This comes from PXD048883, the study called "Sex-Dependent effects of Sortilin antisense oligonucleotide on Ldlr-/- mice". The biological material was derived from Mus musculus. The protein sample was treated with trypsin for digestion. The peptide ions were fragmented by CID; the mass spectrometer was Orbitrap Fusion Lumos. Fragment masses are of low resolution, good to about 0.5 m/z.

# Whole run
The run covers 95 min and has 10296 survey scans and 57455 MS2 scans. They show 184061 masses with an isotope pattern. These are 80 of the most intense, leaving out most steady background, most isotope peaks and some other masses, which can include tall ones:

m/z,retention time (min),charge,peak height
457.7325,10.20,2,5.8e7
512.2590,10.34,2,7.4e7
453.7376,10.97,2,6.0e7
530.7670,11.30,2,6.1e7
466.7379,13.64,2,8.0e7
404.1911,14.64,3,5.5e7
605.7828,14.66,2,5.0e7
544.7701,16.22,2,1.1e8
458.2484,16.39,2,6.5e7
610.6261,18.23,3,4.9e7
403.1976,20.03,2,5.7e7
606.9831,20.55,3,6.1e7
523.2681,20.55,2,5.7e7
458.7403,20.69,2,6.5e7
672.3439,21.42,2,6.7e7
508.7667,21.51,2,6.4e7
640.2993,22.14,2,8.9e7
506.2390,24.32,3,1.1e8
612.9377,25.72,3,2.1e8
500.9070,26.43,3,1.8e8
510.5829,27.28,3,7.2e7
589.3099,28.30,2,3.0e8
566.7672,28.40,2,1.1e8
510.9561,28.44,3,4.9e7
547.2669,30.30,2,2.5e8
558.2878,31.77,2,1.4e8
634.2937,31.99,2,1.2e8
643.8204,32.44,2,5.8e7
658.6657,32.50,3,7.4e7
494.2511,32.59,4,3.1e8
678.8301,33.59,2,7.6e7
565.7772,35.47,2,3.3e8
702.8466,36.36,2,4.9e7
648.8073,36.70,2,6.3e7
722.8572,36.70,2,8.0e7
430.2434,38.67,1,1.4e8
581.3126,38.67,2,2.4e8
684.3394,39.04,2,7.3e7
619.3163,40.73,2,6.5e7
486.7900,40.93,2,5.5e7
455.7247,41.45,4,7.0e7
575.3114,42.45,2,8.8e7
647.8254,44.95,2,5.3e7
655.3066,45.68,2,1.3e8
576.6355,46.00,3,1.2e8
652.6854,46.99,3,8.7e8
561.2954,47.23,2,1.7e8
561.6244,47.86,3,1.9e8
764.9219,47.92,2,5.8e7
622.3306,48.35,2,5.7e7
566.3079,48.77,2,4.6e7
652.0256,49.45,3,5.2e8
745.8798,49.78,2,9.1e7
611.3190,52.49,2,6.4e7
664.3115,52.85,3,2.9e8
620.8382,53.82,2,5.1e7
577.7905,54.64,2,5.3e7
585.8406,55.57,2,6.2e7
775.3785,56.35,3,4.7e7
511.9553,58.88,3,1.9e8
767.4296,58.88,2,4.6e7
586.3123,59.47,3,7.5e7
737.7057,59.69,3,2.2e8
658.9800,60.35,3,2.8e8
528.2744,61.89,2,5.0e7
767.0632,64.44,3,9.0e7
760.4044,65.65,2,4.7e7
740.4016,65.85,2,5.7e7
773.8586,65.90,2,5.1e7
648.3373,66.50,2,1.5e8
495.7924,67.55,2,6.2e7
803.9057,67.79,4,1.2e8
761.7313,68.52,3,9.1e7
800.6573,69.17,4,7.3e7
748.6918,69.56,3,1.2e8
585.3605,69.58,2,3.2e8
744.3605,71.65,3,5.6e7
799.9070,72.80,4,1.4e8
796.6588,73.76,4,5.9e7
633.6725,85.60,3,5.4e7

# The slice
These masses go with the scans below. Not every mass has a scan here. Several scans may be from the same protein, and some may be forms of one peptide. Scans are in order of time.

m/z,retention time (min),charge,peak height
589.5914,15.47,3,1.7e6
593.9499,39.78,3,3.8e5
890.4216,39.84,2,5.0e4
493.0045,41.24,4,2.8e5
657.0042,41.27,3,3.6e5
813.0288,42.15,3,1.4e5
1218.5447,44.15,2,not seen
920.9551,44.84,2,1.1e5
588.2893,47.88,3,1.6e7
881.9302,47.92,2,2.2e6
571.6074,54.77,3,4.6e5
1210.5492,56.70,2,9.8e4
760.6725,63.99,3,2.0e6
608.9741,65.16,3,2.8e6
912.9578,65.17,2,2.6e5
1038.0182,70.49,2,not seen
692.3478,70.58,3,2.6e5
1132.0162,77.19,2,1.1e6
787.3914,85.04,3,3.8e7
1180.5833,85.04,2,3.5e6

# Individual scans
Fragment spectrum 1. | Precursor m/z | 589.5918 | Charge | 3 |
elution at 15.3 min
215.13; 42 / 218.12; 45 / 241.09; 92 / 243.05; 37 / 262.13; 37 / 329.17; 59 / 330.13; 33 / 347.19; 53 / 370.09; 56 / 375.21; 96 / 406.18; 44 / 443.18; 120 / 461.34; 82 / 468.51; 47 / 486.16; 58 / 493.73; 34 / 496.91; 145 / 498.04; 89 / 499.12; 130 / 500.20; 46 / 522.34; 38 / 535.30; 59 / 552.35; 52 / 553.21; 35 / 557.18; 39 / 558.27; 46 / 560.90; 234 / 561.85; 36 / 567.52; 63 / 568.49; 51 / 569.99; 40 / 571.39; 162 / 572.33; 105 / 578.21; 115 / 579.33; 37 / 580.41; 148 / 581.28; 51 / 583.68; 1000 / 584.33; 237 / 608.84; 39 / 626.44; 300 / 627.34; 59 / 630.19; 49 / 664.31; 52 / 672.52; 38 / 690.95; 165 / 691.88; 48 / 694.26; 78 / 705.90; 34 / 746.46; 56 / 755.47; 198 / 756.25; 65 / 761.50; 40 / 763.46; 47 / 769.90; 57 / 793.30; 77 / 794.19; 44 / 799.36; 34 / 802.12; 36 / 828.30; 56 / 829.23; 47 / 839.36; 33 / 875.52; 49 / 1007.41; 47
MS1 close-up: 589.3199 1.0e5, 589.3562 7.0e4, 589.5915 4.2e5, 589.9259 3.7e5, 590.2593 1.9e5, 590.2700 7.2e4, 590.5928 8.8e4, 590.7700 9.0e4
Likeliest peptide: QEEEMQAKEEEMQK, probability 0.99
Protein: Myosin-11 (Myh11, O08638)
Assigned peaks: 241.09 is b2-NH3, 370.09 is b3-NH3, 406.18 is y3, 461.34 is y7^2, 496.91 is y8^2, 499.12 is b4-NH3, 500.20 is b4-NH3 isotope, 535.30 is y4, 560.90 is y9^2, 583.68 is p-H2O^3, 626.44 is y10^2, 630.19 is b5-NH3, 664.31 is y5, 690.95 is y11^2, 755.47 is y12^2, 793.30 is y6, 794.19 is y6 isotope

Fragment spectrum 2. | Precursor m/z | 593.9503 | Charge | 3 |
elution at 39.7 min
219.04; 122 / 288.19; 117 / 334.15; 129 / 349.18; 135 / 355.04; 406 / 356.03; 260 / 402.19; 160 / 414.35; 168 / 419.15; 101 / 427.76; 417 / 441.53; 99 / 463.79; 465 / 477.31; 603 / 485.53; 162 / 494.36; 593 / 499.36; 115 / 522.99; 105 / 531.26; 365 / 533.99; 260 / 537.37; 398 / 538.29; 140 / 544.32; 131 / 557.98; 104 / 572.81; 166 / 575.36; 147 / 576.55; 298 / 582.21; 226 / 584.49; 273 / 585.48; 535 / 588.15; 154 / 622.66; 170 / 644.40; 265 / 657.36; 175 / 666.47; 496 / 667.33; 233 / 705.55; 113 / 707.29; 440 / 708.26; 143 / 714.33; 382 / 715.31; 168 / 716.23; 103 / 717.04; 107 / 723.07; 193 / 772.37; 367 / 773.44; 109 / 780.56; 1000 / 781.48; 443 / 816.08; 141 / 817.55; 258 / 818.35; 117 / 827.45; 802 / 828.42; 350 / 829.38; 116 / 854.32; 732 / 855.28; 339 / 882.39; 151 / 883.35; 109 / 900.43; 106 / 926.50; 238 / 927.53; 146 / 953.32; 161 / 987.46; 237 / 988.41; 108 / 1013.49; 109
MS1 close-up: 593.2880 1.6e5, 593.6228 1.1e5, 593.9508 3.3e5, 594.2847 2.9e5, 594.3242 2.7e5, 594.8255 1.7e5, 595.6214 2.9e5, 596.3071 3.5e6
Likeliest peptide: KLEDDILVM[Oxidation]DDQN[Deamidated]SK, probability 0.85 / KLEDDILVM[Oxidation]DDQ[Deamidated]NSK, probability 0.05
These differ only in where the modification sits.
Protein: Myosin-11 (Myh11, O08638)
Assigned peaks under the best match: 349.18 is y3, 414.35 is b7^2, 427.76 is y7^2, 463.79 is b8^2, 477.31 is y4 or y8^2, 533.99 is y9^2, 537.37 is b9^2, 588.15 is p-H2O^3, 705.55 is y12^2, 707.29 is y6, 708.26 is y6 isotope, 714.33 is b6, 715.31 is b6 isotope, 817.55 is b14^2 or y14-H2O^2, 827.45 is b7, 828.42 is b7 isotope, 854.32 is y7, 855.28 is y7 isotope, 926.50 is b8, 927.53 is b8 isotope, 953.32 is y8

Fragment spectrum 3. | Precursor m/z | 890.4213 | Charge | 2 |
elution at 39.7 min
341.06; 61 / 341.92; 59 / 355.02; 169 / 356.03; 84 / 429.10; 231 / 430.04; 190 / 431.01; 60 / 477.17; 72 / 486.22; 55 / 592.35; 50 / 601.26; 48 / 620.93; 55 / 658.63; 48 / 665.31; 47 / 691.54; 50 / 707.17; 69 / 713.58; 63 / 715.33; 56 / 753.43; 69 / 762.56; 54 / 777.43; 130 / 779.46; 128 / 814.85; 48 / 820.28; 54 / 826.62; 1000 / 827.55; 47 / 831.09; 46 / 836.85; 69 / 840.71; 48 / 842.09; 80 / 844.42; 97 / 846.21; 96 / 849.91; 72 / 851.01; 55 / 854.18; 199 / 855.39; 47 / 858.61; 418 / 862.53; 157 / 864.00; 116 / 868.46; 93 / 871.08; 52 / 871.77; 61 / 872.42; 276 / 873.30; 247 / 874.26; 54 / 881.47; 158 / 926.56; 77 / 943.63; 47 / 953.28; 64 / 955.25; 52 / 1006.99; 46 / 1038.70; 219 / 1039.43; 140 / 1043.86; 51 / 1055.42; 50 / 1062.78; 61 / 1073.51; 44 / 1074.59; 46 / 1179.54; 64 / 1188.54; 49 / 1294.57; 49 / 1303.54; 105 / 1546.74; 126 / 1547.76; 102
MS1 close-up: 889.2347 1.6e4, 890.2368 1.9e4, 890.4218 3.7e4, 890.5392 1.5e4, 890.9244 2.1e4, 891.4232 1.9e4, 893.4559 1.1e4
Same neutral mass as scan 2, in a different charge state and at about the same time. Shared peaks include that scan's b8, y6, y7 and y8.
Likeliest peptide: KLEDDILVM[Oxidation]DDQN[Deamidated]SK, probability 0.75 / KLEDDILVM[Oxidation]DDQ[Deamidated]NSK, probability 0.20
These differ only in where the modification sits.
Protein: Myosin-11 (Myh11, O08638)
Assigned peaks under the best match: 477.17 is y4, 486.22 is b4, 592.35 is y5, 601.26 is b5, 707.17 is y6, 826.62 is y14^2, 854.18 is y7, 881.47 is p-H2O^2, 926.56 is b8, 953.28 is y8, 1055.42 is b9-H2O, 1073.51 is b9, 1179.54 is y10, 1188.54 is b10, 1294.57 is y11, 1303.54 is b11, 1546.74 is b13, 1547.76 is b13 isotope

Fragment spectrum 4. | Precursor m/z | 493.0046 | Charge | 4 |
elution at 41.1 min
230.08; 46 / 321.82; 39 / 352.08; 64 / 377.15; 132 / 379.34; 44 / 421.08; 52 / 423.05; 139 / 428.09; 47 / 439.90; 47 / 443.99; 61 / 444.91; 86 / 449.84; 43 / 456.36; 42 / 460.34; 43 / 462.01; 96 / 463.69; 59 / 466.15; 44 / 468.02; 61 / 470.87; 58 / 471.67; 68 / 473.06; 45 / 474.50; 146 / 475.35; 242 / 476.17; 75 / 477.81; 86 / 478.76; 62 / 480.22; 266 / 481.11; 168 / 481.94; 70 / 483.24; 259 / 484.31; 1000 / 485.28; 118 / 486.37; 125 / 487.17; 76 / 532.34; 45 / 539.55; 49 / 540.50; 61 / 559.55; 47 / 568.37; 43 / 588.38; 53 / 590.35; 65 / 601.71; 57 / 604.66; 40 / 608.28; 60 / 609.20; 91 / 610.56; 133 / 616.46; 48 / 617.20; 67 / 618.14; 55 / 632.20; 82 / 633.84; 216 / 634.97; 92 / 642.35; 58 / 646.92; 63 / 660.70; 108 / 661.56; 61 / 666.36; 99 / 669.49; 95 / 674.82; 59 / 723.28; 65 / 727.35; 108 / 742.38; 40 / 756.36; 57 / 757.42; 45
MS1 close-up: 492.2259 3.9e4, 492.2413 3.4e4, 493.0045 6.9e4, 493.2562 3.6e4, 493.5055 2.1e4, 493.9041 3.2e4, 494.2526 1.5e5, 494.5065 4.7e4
Likeliest peptide: KLQDFASTIEVM[Oxidation]EEGKK, probability 0.99
Protein: Myosin-11 (Myh11, O08638)
Assigned peaks: 423.05 is y11^3, 483.24 is y8^2, 632.20 is b5, 633.84 is y11^2, 669.49 is y12^2

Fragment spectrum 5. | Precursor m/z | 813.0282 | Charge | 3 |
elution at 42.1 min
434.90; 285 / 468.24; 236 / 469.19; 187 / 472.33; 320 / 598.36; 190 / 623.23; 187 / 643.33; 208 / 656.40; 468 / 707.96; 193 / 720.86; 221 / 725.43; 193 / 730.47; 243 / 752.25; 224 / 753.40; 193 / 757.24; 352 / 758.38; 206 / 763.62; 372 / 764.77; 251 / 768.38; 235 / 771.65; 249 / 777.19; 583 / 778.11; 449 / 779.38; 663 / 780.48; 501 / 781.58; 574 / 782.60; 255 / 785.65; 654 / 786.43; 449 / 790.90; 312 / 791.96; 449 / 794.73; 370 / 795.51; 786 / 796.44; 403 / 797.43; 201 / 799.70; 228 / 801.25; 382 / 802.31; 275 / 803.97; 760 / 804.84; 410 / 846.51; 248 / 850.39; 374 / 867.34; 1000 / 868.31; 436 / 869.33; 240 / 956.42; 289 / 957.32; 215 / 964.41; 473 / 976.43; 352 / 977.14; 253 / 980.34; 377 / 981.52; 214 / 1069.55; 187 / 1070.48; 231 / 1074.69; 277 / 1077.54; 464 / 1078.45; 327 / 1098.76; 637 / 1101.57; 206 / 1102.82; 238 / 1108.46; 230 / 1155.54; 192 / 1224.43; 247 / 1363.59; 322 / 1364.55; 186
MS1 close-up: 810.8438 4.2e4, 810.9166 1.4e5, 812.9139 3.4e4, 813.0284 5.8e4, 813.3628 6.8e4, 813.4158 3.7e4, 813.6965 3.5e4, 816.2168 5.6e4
Likeliest peptide: QLEDERN[Deamidated]SLQDQLDEEM[Oxidation]EAK, probability 0.60 / QLEDER[Deamidated]NSLQDQLDEEM[Oxidation]EAK, probability 0.15 / QLEDERNSLQ[Deamidated]DQLDEEM[Oxidation]EAK, probability 0.05 / something unlisted, probability 0.20
These differ only in where the modification sits.
Protein: Myosin-11 (Myh11, O08638), if the peptide is right
Assigned peaks under the best match: 468.24 is b4-H2O, 623.23 is y5, 752.25 is y6, 867.34 is y7, 868.31 is y7 isotope, 956.42 is b8-NH3, 957.32 is b8-NH3 isotope, 976.43 is y16^2, 980.34 is y8, 981.52 is y8 isotope, 1069.55 is b9-NH3, 1098.76 is y18^2, 1101.57 is b18-H2O^2, 1108.46 is y9

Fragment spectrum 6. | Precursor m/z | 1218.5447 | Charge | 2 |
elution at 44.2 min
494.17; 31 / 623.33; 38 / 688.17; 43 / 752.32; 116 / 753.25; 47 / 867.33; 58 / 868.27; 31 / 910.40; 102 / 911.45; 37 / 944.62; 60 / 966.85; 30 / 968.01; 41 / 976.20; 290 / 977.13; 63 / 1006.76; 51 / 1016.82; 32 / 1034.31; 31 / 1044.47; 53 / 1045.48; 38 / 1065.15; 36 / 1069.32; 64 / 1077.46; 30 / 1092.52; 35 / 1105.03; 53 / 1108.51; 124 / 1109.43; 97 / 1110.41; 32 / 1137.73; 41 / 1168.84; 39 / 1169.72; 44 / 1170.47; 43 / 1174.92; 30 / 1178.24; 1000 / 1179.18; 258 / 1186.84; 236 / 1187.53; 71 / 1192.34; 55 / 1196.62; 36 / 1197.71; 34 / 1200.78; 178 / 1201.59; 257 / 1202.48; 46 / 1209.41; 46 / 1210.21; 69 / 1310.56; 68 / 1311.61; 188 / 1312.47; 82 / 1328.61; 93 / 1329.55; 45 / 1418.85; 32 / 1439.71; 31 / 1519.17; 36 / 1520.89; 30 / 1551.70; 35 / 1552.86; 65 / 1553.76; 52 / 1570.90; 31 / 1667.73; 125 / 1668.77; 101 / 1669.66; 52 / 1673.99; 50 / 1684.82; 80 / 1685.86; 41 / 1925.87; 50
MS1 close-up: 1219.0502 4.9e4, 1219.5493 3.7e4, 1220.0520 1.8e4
Likeliest peptide: QLEDERNSLQDQLDEEM[Oxidation]EAK, probability 0.99
Protein: Myosin-11 (Myh11, O08638)
Assigned peaks: 494.17 is y4, 623.33 is y5, 752.32 is y6, 753.25 is y6 isotope, 976.20 is y16^2, 1108.51 is y9, 1109.43 is y9 isotope, 1196.62 is b10-NH3, 1197.71 is b10-NH3 isotope, 1310.56 is b11-H2O, 1311.61 is b11-NH3, 1312.47 is b11-NH3 isotope, 1328.61 is b11, 1329.55 is b11 isotope, 1439.71 is b12-NH3, 1552.86 is b13-NH3, 1553.76 is b13-NH3 isotope, 1667.73 is b14-NH3, 1668.77 is b14-NH3 isotope, 1684.82 is b14, 1685.86 is b14 isotope, 1925.87 is b16-NH3

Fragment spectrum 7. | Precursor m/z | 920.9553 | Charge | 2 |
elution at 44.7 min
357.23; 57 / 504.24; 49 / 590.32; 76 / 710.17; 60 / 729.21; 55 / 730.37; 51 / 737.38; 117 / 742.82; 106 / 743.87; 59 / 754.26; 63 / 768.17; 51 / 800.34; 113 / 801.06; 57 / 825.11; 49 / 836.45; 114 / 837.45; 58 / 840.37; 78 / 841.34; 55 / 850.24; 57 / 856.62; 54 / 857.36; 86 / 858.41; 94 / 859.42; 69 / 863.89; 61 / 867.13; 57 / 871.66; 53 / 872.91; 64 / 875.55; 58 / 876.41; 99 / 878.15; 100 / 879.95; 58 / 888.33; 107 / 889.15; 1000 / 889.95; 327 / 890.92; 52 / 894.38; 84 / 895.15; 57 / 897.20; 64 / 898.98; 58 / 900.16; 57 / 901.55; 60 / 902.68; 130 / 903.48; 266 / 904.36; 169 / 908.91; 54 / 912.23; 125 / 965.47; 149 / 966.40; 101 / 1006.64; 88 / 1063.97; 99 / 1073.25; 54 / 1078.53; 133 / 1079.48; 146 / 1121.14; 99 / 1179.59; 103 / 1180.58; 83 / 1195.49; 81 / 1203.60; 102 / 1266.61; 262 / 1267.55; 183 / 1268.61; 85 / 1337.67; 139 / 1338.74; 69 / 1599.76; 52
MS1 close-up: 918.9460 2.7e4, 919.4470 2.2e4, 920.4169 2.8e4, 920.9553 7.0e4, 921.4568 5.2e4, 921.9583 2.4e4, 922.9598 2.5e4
Likeliest peptide: LQDFASTIEVM[Oxidation]EEGKK, probability 0.99
Protein: Myosin-11 (Myh11, O08638)
Assigned peaks: 357.23 is b3, 504.24 is b4, 590.32 is y5, 737.38 is y6, 742.82 is y13^2, 800.34 is y14^2, 836.45 is y7, 837.45 is y7 isotope, 858.41 is b8-H2O, 876.41 is b8, 912.23 is p-H2O^2, 965.47 is y8, 966.40 is y8 isotope, 1078.53 is y9, 1179.59 is y10, 1180.58 is y10 isotope, 1266.61 is y11, 1267.55 is y11 isotope, 1337.67 is y12, 1338.74 is y12 isotope, 1599.76 is y14

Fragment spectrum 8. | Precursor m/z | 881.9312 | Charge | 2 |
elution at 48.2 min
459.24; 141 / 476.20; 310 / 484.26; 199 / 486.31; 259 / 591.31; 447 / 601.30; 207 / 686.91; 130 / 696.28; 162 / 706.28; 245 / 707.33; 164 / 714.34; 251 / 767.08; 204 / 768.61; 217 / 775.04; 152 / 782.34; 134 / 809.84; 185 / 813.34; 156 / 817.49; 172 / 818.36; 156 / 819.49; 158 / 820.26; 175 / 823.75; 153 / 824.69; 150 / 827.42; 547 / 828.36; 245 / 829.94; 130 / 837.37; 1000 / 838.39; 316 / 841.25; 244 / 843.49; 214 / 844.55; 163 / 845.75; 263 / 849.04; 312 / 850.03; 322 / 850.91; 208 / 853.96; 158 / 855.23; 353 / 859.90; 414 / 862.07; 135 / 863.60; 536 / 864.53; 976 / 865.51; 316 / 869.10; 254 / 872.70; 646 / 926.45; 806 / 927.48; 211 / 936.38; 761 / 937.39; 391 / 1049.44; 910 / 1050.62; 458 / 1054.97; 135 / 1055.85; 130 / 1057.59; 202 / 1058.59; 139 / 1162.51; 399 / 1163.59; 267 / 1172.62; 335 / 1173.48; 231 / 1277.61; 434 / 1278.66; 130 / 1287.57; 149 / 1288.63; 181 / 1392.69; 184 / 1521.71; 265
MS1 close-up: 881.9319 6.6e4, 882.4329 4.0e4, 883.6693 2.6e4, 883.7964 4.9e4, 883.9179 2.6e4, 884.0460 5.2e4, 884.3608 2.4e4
Compared with scan 2, the neutral mass is about 16.98 Da lighter. Shared peaks include that scan's b6, b7 and b8. Moved by the same mass: that scan's y7 to 837.37, y8 to 936.38.
Likeliest peptide: KLEDDILVMDDQNSK, probability 0.99
Protein: Myosin-11 (Myh11, O08638)
Assigned peaks: 459.24 is y4-NH3, 476.20 is y4, 486.31 is b4, 591.31 is y5, 601.30 is b5, 696.28 is b6-H2O, 706.28 is y6, 714.34 is b6, 820.26 is y7-NH3, 827.42 is b7, 828.36 is b7 isotope, 837.37 is y7, 838.39 is y7 isotope, 872.70 is p-H2O^2, 926.45 is b8, 927.48 is b8 isotope, 936.38 is y8, 937.39 is y8 isotope, 1049.44 is y9, 1050.62 is y9 isotope, 1057.59 is b9, 1058.59 is b9 isotope, 1162.51 is y10, 1163.59 is y10 isotope, 1172.62 is b10, 1173.48 is b10 isotope, 1277.61 is y11, 1278.66 is y11 isotope, 1287.57 is b11, 1392.69 is y12, 1521.71 is y13

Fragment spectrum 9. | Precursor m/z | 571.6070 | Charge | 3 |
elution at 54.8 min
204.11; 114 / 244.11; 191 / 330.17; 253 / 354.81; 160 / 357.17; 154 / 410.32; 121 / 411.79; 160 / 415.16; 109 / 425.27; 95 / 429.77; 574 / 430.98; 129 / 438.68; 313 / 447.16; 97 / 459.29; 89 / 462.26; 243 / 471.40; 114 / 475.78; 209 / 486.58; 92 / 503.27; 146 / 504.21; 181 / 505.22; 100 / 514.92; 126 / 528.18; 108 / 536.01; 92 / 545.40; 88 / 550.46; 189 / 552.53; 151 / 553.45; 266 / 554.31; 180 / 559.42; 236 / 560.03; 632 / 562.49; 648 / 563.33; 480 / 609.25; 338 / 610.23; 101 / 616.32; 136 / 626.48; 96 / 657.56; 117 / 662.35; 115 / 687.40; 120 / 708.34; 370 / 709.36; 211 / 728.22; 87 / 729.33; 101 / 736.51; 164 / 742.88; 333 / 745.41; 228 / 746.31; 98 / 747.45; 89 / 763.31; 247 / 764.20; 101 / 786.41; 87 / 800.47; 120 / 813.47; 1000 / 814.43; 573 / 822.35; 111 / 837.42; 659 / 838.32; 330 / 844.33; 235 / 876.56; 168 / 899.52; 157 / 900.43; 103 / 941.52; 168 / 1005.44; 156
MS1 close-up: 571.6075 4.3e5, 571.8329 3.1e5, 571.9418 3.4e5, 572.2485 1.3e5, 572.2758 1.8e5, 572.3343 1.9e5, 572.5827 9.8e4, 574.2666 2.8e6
Against scan 7, the neutral mass is about 128.10 Da lighter. Recurring here: scan 7's b3 and b4. Moved by the same mass, divided by the ion's charge: that scan's y5 to 462.26 (y4 here), y6 to 609.25 (y5 here), y7 to 708.34 (y6 here), y8 to 837.42 (y7 here), y14^2 to 736.51 (y13^2 here).
Likeliest peptide: LQDFASTIEVM[Oxidation]EEGK, probability 0.99
Protein: Myosin-11 (Myh11, O08638)
Assigned peaks: 204.11 is y2, 354.81 is y6^2, 357.17 is b3, 429.77 is b8-H2O^2, 438.68 is b8^2, 462.26 is y4, 475.78 is y8^2, 503.27 is b9^2, 504.21 is b4, 609.25 is y5, 610.23 is y5 isotope, 626.48 is b11^2, 662.35 is b6, 708.34 is y6, 709.36 is y6 isotope, 736.51 is y13^2, 745.41 is b7-H2O, 746.31 is b7-H2O isotope, 763.31 is b7, 764.20 is b7 isotope, 800.47 is y14^2, 837.42 is y7, 838.32 is y7 isotope, 1005.44 is b9

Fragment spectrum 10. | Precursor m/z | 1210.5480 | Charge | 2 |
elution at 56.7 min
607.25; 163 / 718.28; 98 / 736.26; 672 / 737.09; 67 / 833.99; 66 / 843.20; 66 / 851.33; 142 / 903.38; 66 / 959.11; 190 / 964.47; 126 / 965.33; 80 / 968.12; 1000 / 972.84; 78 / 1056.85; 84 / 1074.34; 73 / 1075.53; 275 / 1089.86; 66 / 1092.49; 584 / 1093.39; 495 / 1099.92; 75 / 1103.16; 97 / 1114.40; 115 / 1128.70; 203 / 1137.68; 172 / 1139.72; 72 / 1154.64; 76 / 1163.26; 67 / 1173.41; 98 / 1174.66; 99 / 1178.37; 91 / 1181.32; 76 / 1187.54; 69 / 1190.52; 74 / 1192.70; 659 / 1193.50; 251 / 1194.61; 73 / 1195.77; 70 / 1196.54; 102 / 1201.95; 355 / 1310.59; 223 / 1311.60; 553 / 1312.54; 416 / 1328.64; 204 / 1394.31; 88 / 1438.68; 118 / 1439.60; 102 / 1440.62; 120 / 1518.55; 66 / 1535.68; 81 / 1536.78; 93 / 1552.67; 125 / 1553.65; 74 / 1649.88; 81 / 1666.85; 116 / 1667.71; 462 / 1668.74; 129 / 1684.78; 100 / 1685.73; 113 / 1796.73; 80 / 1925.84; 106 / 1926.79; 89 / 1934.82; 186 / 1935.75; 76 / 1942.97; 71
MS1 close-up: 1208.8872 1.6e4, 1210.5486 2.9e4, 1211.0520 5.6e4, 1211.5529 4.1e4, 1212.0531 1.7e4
Relative to scan 6, this peptide measures about 15.99 Da lighter. Recurring here: that scan's b11 and b14. Shifted by that mass, divided by the ion's charge: that scan's y5 to 607.25, y6 to 736.26, y9 to 1092.49, y16^2 to 968.12.
Likeliest peptide: QLEDERNSLQDQLDEEMEAK, probability 0.99
Protein: Myosin-11 (Myh11, O08638)
Assigned peaks: 607.25 is y5, 718.28 is y6-H2O, 736.26 is y6, 737.09 is y6 isotope, 851.33 is y7, 903.38 is y15^2, 959.11 is y16-H2O^2, 964.47 is y8, 965.33 is y8 isotope, 968.12 is y16^2, 1074.34 is y9-H2O, 1075.53 is y9-NH3, 1089.86 is y18^2, 1092.49 is y9, 1093.39 is y9 isotope, 1137.68 is b19^2 or y19-H2O^2, 1190.52 is y10-NH3, 1196.54 is b10-NH3, 1201.95 is p-H2O^2, 1310.59 is b11-H2O, 1311.60 is b11-NH3, 1312.54 is b11-NH3 isotope, 1328.64 is b11, 1438.68 is b12-H2O, 1518.55 is y13-NH3, 1535.68 is y13, 1536.78 is y13 isotope, 1552.67 is b13-NH3, 1553.65 is b13-NH3 isotope, 1649.88 is y14, 1667.71 is b14-NH3, 1668.74 is b14-NH3 isotope, 1684.78 is b14, 1685.73 is b14 isotope, 1796.73 is b15-NH3, 1925.84 is b16-NH3, 1926.79 is b16-NH3 isotope, 1934.82 is y16, 1935.75 is y16 isotope, 1942.97 is b16

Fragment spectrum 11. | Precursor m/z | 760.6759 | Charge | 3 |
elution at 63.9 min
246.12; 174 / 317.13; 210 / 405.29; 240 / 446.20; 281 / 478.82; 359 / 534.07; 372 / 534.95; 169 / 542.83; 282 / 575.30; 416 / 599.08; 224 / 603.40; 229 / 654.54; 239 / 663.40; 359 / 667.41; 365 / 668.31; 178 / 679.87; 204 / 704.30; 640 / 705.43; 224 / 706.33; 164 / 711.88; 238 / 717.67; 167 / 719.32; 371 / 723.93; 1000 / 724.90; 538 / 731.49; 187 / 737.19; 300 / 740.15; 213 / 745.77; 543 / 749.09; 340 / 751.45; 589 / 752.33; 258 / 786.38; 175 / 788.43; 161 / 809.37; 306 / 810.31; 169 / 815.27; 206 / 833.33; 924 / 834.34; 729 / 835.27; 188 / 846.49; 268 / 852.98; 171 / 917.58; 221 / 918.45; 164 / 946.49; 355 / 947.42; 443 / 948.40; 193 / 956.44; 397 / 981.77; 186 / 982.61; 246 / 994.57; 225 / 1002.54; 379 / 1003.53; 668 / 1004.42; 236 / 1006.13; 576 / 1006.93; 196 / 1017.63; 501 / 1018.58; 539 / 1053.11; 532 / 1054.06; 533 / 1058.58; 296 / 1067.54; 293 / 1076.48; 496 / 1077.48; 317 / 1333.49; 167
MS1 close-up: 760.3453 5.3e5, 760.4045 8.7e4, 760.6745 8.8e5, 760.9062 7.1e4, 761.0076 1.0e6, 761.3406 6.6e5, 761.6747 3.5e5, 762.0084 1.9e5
Likeliest peptide: MAQQM[Oxidation]LDLEEQLEEEEAAR at M+1, probability 0.90
Protein: Myosin-11 (Myh11, O08638)
Assigned peaks: 246.12 is y2, 317.13 is y3, 446.20 is y4, 575.30 is y5, 603.40 is b10^2, 667.41 is b11^2, 704.30 is y6, 705.43 is y6 isotope, 719.32 is b6, 788.43 is b13^2, 815.27 is y7-H2O, 833.33 is y7, 852.98 is b14^2, 917.58 is b15^2, 946.49 is y8, 947.42 is b8, 948.40 is b8 isotope, 981.77 is b16^2, 1017.63 is b17^2, 1053.11 is b18^2, 1076.48 is b9, 1077.48 is b9 isotope, 1333.49 is b11

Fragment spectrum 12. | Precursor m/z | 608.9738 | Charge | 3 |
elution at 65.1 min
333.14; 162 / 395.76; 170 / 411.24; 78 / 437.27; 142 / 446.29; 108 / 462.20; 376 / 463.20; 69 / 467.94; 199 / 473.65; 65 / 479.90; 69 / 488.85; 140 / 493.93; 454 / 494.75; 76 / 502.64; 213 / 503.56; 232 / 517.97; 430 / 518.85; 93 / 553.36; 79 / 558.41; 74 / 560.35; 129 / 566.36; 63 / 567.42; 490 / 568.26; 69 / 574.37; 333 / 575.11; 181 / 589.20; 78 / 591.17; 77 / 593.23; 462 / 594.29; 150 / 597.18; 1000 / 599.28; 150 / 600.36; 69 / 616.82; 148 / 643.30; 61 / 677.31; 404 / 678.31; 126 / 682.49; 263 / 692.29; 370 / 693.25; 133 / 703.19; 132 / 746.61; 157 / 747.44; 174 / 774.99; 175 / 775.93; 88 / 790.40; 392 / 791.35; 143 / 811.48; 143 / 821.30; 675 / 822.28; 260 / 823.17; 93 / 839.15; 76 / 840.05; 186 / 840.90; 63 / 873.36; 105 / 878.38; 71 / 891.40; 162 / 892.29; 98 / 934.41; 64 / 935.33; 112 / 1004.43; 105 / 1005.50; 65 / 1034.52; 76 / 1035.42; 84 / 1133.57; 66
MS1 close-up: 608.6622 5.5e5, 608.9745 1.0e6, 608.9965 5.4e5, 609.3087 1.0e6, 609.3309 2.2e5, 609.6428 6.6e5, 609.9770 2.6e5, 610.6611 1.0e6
Relative to scan 9, the neutral mass is about 112.10 Da heavier. Recurring here: scan 9's y4. Shifted by that mass, divided by the ion's charge: that scan's b11^2 to 682.49 (b12^2 here), y6^2 to 411.24 (y7^2 here).
Likeliest peptide: KLQDFASTIEVMEEGK, probability 0.99
Protein: Myosin-11 (Myh11, O08638)
Assigned peaks: 333.14 is y3, 395.76 is b7^2, 411.24 is y7^2, 437.27 is b8-H2O^2, 446.29 is b8^2, 462.20 is y4, 463.20 is y4 isotope, 467.94 is y8^2, 493.93 is b9-H2O^2, 502.64 is b9^2, 517.97 is y9^2, 558.41 is b10-H2O^2, 567.42 is b10^2, 593.23 is y5, 594.29 is y5 isotope, 597.18 is y11^2, 616.82 is b11^2, 682.49 is b12^2, 692.29 is y6, 693.25 is y6 isotope, 790.40 is b7, 791.35 is b7 isotope, 811.48 is b14^2, 821.30 is y7, 822.28 is y7 isotope, 840.05 is b15^2 or y15-H2O^2, 873.36 is b8-H2O, 891.40 is b8, 892.29 is b8 isotope, 934.41 is y8, 1004.43 is b9, 1005.50 is b9 isotope, 1035.42 is y9, 1133.57 is b10

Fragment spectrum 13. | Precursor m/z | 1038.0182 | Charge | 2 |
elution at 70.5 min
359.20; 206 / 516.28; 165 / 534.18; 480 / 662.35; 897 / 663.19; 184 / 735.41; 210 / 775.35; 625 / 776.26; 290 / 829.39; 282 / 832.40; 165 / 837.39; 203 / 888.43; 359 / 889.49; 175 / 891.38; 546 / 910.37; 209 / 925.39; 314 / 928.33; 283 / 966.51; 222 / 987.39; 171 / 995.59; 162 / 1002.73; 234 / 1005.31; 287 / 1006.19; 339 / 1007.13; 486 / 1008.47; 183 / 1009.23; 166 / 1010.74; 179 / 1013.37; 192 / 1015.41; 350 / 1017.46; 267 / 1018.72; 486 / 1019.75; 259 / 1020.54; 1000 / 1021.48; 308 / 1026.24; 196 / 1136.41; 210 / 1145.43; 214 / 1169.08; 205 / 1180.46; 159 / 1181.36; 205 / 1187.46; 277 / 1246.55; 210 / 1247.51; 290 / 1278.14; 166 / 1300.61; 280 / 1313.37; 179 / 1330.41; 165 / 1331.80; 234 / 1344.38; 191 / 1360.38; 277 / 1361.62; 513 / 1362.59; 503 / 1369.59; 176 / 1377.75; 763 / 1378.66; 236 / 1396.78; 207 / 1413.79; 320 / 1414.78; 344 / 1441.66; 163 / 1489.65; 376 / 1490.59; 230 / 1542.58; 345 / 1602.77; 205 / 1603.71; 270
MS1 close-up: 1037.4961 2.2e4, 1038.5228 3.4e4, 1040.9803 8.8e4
Likeliest peptide: SLGSQLQDTQELLQEETR, probability 0.99
Protein: Myosin-11 (Myh11, O08638)
Assigned peaks: 516.28 is y4-H2O, 534.18 is y4, 662.35 is y5, 663.19 is y5 isotope, 775.35 is y6, 776.26 is y6 isotope, 829.39 is b8, 888.43 is y7, 889.49 is y7 isotope, 1017.46 is y8, 1145.43 is y9, 1187.46 is b11, 1246.55 is y10, 1300.61 is b12, 1361.62 is y11, 1362.59 is y11 isotope, 1413.79 is b13, 1414.78 is b13 isotope, 1489.65 is y12, 1490.59 is y12 isotope, 1602.77 is y13

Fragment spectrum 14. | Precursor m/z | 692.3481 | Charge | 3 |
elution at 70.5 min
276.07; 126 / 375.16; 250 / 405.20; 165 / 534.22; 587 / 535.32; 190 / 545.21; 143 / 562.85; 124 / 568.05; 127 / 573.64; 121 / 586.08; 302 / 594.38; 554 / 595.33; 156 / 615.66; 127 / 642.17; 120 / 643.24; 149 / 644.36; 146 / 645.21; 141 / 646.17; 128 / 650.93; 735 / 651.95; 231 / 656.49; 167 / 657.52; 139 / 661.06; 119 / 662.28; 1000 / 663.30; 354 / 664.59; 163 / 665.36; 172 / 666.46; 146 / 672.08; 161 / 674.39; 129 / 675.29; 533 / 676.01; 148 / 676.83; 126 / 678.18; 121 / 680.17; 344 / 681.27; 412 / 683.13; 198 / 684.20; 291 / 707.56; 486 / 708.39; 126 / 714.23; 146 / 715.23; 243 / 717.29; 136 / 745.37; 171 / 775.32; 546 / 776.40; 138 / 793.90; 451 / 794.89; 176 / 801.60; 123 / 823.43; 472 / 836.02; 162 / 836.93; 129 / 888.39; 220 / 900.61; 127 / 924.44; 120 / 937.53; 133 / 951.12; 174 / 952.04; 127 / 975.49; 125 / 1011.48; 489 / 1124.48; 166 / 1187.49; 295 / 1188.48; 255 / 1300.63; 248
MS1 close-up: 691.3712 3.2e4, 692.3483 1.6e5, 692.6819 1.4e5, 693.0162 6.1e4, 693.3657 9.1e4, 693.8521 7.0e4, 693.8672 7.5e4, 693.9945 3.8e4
The same neutral mass as scan 13, at another charge and at about the same time. Shared peaks include that scan's b11, b12, y4, y5, y6 and y7.
Likeliest peptide: SLGSQLQDTQELLQEETR, probability 0.99
Protein: Myosin-11 (Myh11, O08638)
Assigned peaks: 276.07 is y2, 405.20 is y3, 534.22 is y4, 535.32 is y4 isotope, 594.38 is b11^2, 650.93 is b12^2, 662.28 is y5, 663.30 is y5 isotope, 681.27 is y11^2, 707.56 is b13^2, 714.23 is b7, 745.37 is y12^2, 775.32 is y6, 776.40 is y6 isotope, 836.02 is b15^2, 888.39 is y7, 900.61 is b16^2 or y15-H2O^2, 951.12 is b17^2, 1187.49 is b11, 1188.48 is b11 isotope, 1300.63 is b12

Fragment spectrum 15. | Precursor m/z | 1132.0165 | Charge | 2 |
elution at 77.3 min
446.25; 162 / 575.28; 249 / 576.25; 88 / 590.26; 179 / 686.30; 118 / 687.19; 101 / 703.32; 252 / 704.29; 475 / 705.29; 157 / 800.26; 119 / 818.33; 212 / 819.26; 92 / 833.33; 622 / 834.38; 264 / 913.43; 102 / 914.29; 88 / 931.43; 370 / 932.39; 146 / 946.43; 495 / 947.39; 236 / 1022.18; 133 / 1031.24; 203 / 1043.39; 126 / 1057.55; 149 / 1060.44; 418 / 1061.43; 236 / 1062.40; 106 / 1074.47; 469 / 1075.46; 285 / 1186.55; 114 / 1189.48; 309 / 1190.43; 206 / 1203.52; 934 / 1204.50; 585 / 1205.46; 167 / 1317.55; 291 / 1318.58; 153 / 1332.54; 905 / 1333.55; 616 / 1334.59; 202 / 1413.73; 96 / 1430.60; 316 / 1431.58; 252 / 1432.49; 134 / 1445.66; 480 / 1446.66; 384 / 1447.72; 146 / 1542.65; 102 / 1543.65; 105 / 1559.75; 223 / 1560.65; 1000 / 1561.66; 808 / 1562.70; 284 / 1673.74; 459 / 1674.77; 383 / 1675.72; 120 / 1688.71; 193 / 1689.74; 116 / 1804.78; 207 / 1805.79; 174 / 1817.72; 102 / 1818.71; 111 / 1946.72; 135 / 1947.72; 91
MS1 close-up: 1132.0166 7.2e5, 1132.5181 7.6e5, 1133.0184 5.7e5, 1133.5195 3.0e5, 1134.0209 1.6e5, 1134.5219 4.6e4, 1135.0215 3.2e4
Likeliest peptide: MAQQMLDLEEQLEEEEAAR, probability 0.99
Protein: Myosin-11 (Myh11, O08638)
Assigned peaks: 446.25 is y4, 575.28 is y5, 576.25 is y5 isotope, 590.26 is b5, 686.30 is b6-NH3 or y6-H2O, 703.32 is b6, 704.29 is y6, 705.29 is y6 isotope, 800.26 is b7-H2O, 818.33 is b7, 819.26 is b7 isotope, 833.33 is y7, 834.38 is y7 isotope, 913.43 is b8-H2O, 931.43 is b8, 932.39 is b8 isotope, 946.43 is y8, 947.39 is y8 isotope, 1031.24 is y17^2, 1043.39 is b9-NH3, 1057.55 is y9-NH3 or y18-H2O^2, 1060.44 is b9, 1061.43 is b9 isotope, 1074.47 is y9, 1075.46 is y9 isotope, 1186.55 is y10-NH3, 1189.48 is b10, 1190.43 is b10 isotope, 1203.52 is y10, 1204.50 is y10 isotope, 1317.55 is b11, 1318.58 is b11 isotope, 1332.54 is y11, 1333.55 is y11 isotope, 1430.60 is b12, 1431.58 is b12 isotope, 1445.66 is y12, 1446.66 is y12 isotope, 1542.65 is b13-NH3 or y13-H2O, 1559.75 is b13, 1560.65 is y13, 1561.66 is y13 isotope, 1673.74 is y14, 1674.77 is y14 isotope, 1688.71 is b14, 1689.74 is b14 isotope, 1804.78 is y15, 1805.79 is y15 isotope, 1817.72 is b15, 1818.71 is b15 isotope, 1946.72 is b16, 1947.72 is b16 isotope

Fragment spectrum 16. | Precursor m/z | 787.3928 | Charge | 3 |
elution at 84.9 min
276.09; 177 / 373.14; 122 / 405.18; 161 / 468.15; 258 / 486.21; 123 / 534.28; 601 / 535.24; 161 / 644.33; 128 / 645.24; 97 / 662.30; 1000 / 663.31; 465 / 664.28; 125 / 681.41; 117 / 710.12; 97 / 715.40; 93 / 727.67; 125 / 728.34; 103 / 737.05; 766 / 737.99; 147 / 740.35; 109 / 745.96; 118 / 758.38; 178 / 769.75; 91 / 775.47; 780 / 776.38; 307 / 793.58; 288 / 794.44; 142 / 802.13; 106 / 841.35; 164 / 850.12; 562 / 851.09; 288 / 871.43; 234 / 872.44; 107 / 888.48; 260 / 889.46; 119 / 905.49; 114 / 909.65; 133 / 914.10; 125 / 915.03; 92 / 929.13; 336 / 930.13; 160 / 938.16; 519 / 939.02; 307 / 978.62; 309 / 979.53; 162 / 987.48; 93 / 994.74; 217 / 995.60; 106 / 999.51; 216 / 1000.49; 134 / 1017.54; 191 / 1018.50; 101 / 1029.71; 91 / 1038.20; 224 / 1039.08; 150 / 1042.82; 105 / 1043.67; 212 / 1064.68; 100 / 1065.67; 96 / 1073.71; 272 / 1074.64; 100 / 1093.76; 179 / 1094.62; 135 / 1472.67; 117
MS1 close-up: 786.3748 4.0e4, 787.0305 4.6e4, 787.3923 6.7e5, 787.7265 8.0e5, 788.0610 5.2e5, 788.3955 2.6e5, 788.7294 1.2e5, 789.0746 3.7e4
Compared with scan 14, this peptide measures about 285.13 Da heavier. Shared peaks include that scan's y2, y3, y4, y5, y6, y7 and y11^2. Moved by the same mass, divided by the ion's charge: that scan's b7 to 999.51 (b10 here), b11 to 1472.67 (b14 here), b11^2 to 737.05 (b14^2 here), b12^2 to 793.58 (b15^2 here), b13^2 to 850.12 (b16^2 here).
Likeliest peptide: DVASLGSQLQDTQELLQEETR, probability 0.99
Protein: Myosin-11 (Myh11, O08638)
Assigned peaks: 276.09 is y2, 373.14 is b4, 405.18 is y3, 468.15 is b5-H2O, 486.21 is b5, 534.28 is y4, 535.24 is y4 isotope, 644.33 is y5-H2O, 662.30 is y5, 663.31 is y5 isotope, 681.41 is y11^2, 737.05 is b14^2, 740.35 is b8-H2O, 758.38 is b8, 775.47 is y6, 776.38 is y6 isotope, 793.58 is b15^2, 802.13 is y13^2, 850.12 is b16^2, 871.43 is b9, 872.44 is b9 isotope, 888.48 is y7, 889.46 is y7 isotope, 909.65 is y15^2, 914.10 is b17^2, 929.13 is y16-H2O^2, 938.16 is y16^2, 978.62 is b18^2, 994.74 is y17^2, 999.51 is b10, 1017.54 is y8, 1018.50 is y8 isotope, 1038.20 is y18^2, 1064.68 is y19-H2O^2, 1073.71 is y19^2, 1093.76 is b20^2, 1472.67 is b14

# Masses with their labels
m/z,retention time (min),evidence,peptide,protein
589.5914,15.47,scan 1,QEEEMQAKEEEMQK,Myh11
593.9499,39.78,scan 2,KLEDDILVM[Oxidation]DDQN[Deamidated]SK (site uncertain),Myh11
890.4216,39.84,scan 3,KLEDDILVM[Oxidation]DDQN[Deamidated]SK (site uncertain),Myh11
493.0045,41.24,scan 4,KLQDFASTIEVM[Oxidation]EEGKK,Myh11
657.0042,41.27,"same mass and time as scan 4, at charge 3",KLQDFASTIEVM[Oxidation]EEGKK,Myh11
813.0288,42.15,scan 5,QLEDERN[Deamidated]SLQDQLDEEM[Oxidation]EAK (uncertain),"Myh11, if the peptide is right"
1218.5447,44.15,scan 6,QLEDERNSLQDQLDEEM[Oxidation]EAK,Myh11
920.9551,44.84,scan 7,LQDFASTIEVM[Oxidation]EEGKK,Myh11
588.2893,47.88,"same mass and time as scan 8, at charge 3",KLEDDILVMDDQNSK,Myh11
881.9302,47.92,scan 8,KLEDDILVMDDQNSK,Myh11
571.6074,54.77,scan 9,LQDFASTIEVM[Oxidation]EEGK,Myh11
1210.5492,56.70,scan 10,QLEDERNSLQDQLDEEMEAK,Myh11
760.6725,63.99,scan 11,MAQQM[Oxidation]LDLEEQLEEEEAAR at M+1,Myh11
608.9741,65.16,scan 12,KLQDFASTIEVMEEGK,Myh11
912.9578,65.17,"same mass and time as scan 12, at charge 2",KLQDFASTIEVMEEGK,Myh11
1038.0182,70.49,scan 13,SLGSQLQDTQELLQEETR,Myh11
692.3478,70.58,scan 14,SLGSQLQDTQELLQEETR,Myh11
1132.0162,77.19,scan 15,MAQQMLDLEEQLEEEEAAR,Myh11
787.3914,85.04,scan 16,DVASLGSQLQDTQELLQEETR,Myh11
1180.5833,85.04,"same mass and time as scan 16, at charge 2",DVASLGSQLQDTQELLQEETR,Myh11

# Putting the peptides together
- Scans 1, 2, 3, 4, 6, 7, 8, 9, 10, 11, 12, 13, 14, 15 and 16: 10 peptides of Myosin-11 (Myh11, O08638). These scans cover residues 850-863, 948-966, 982-996, 1309-1329, 1340-1359 and 1379-1395 of its 1972 residues. Scan 5 may belong here too.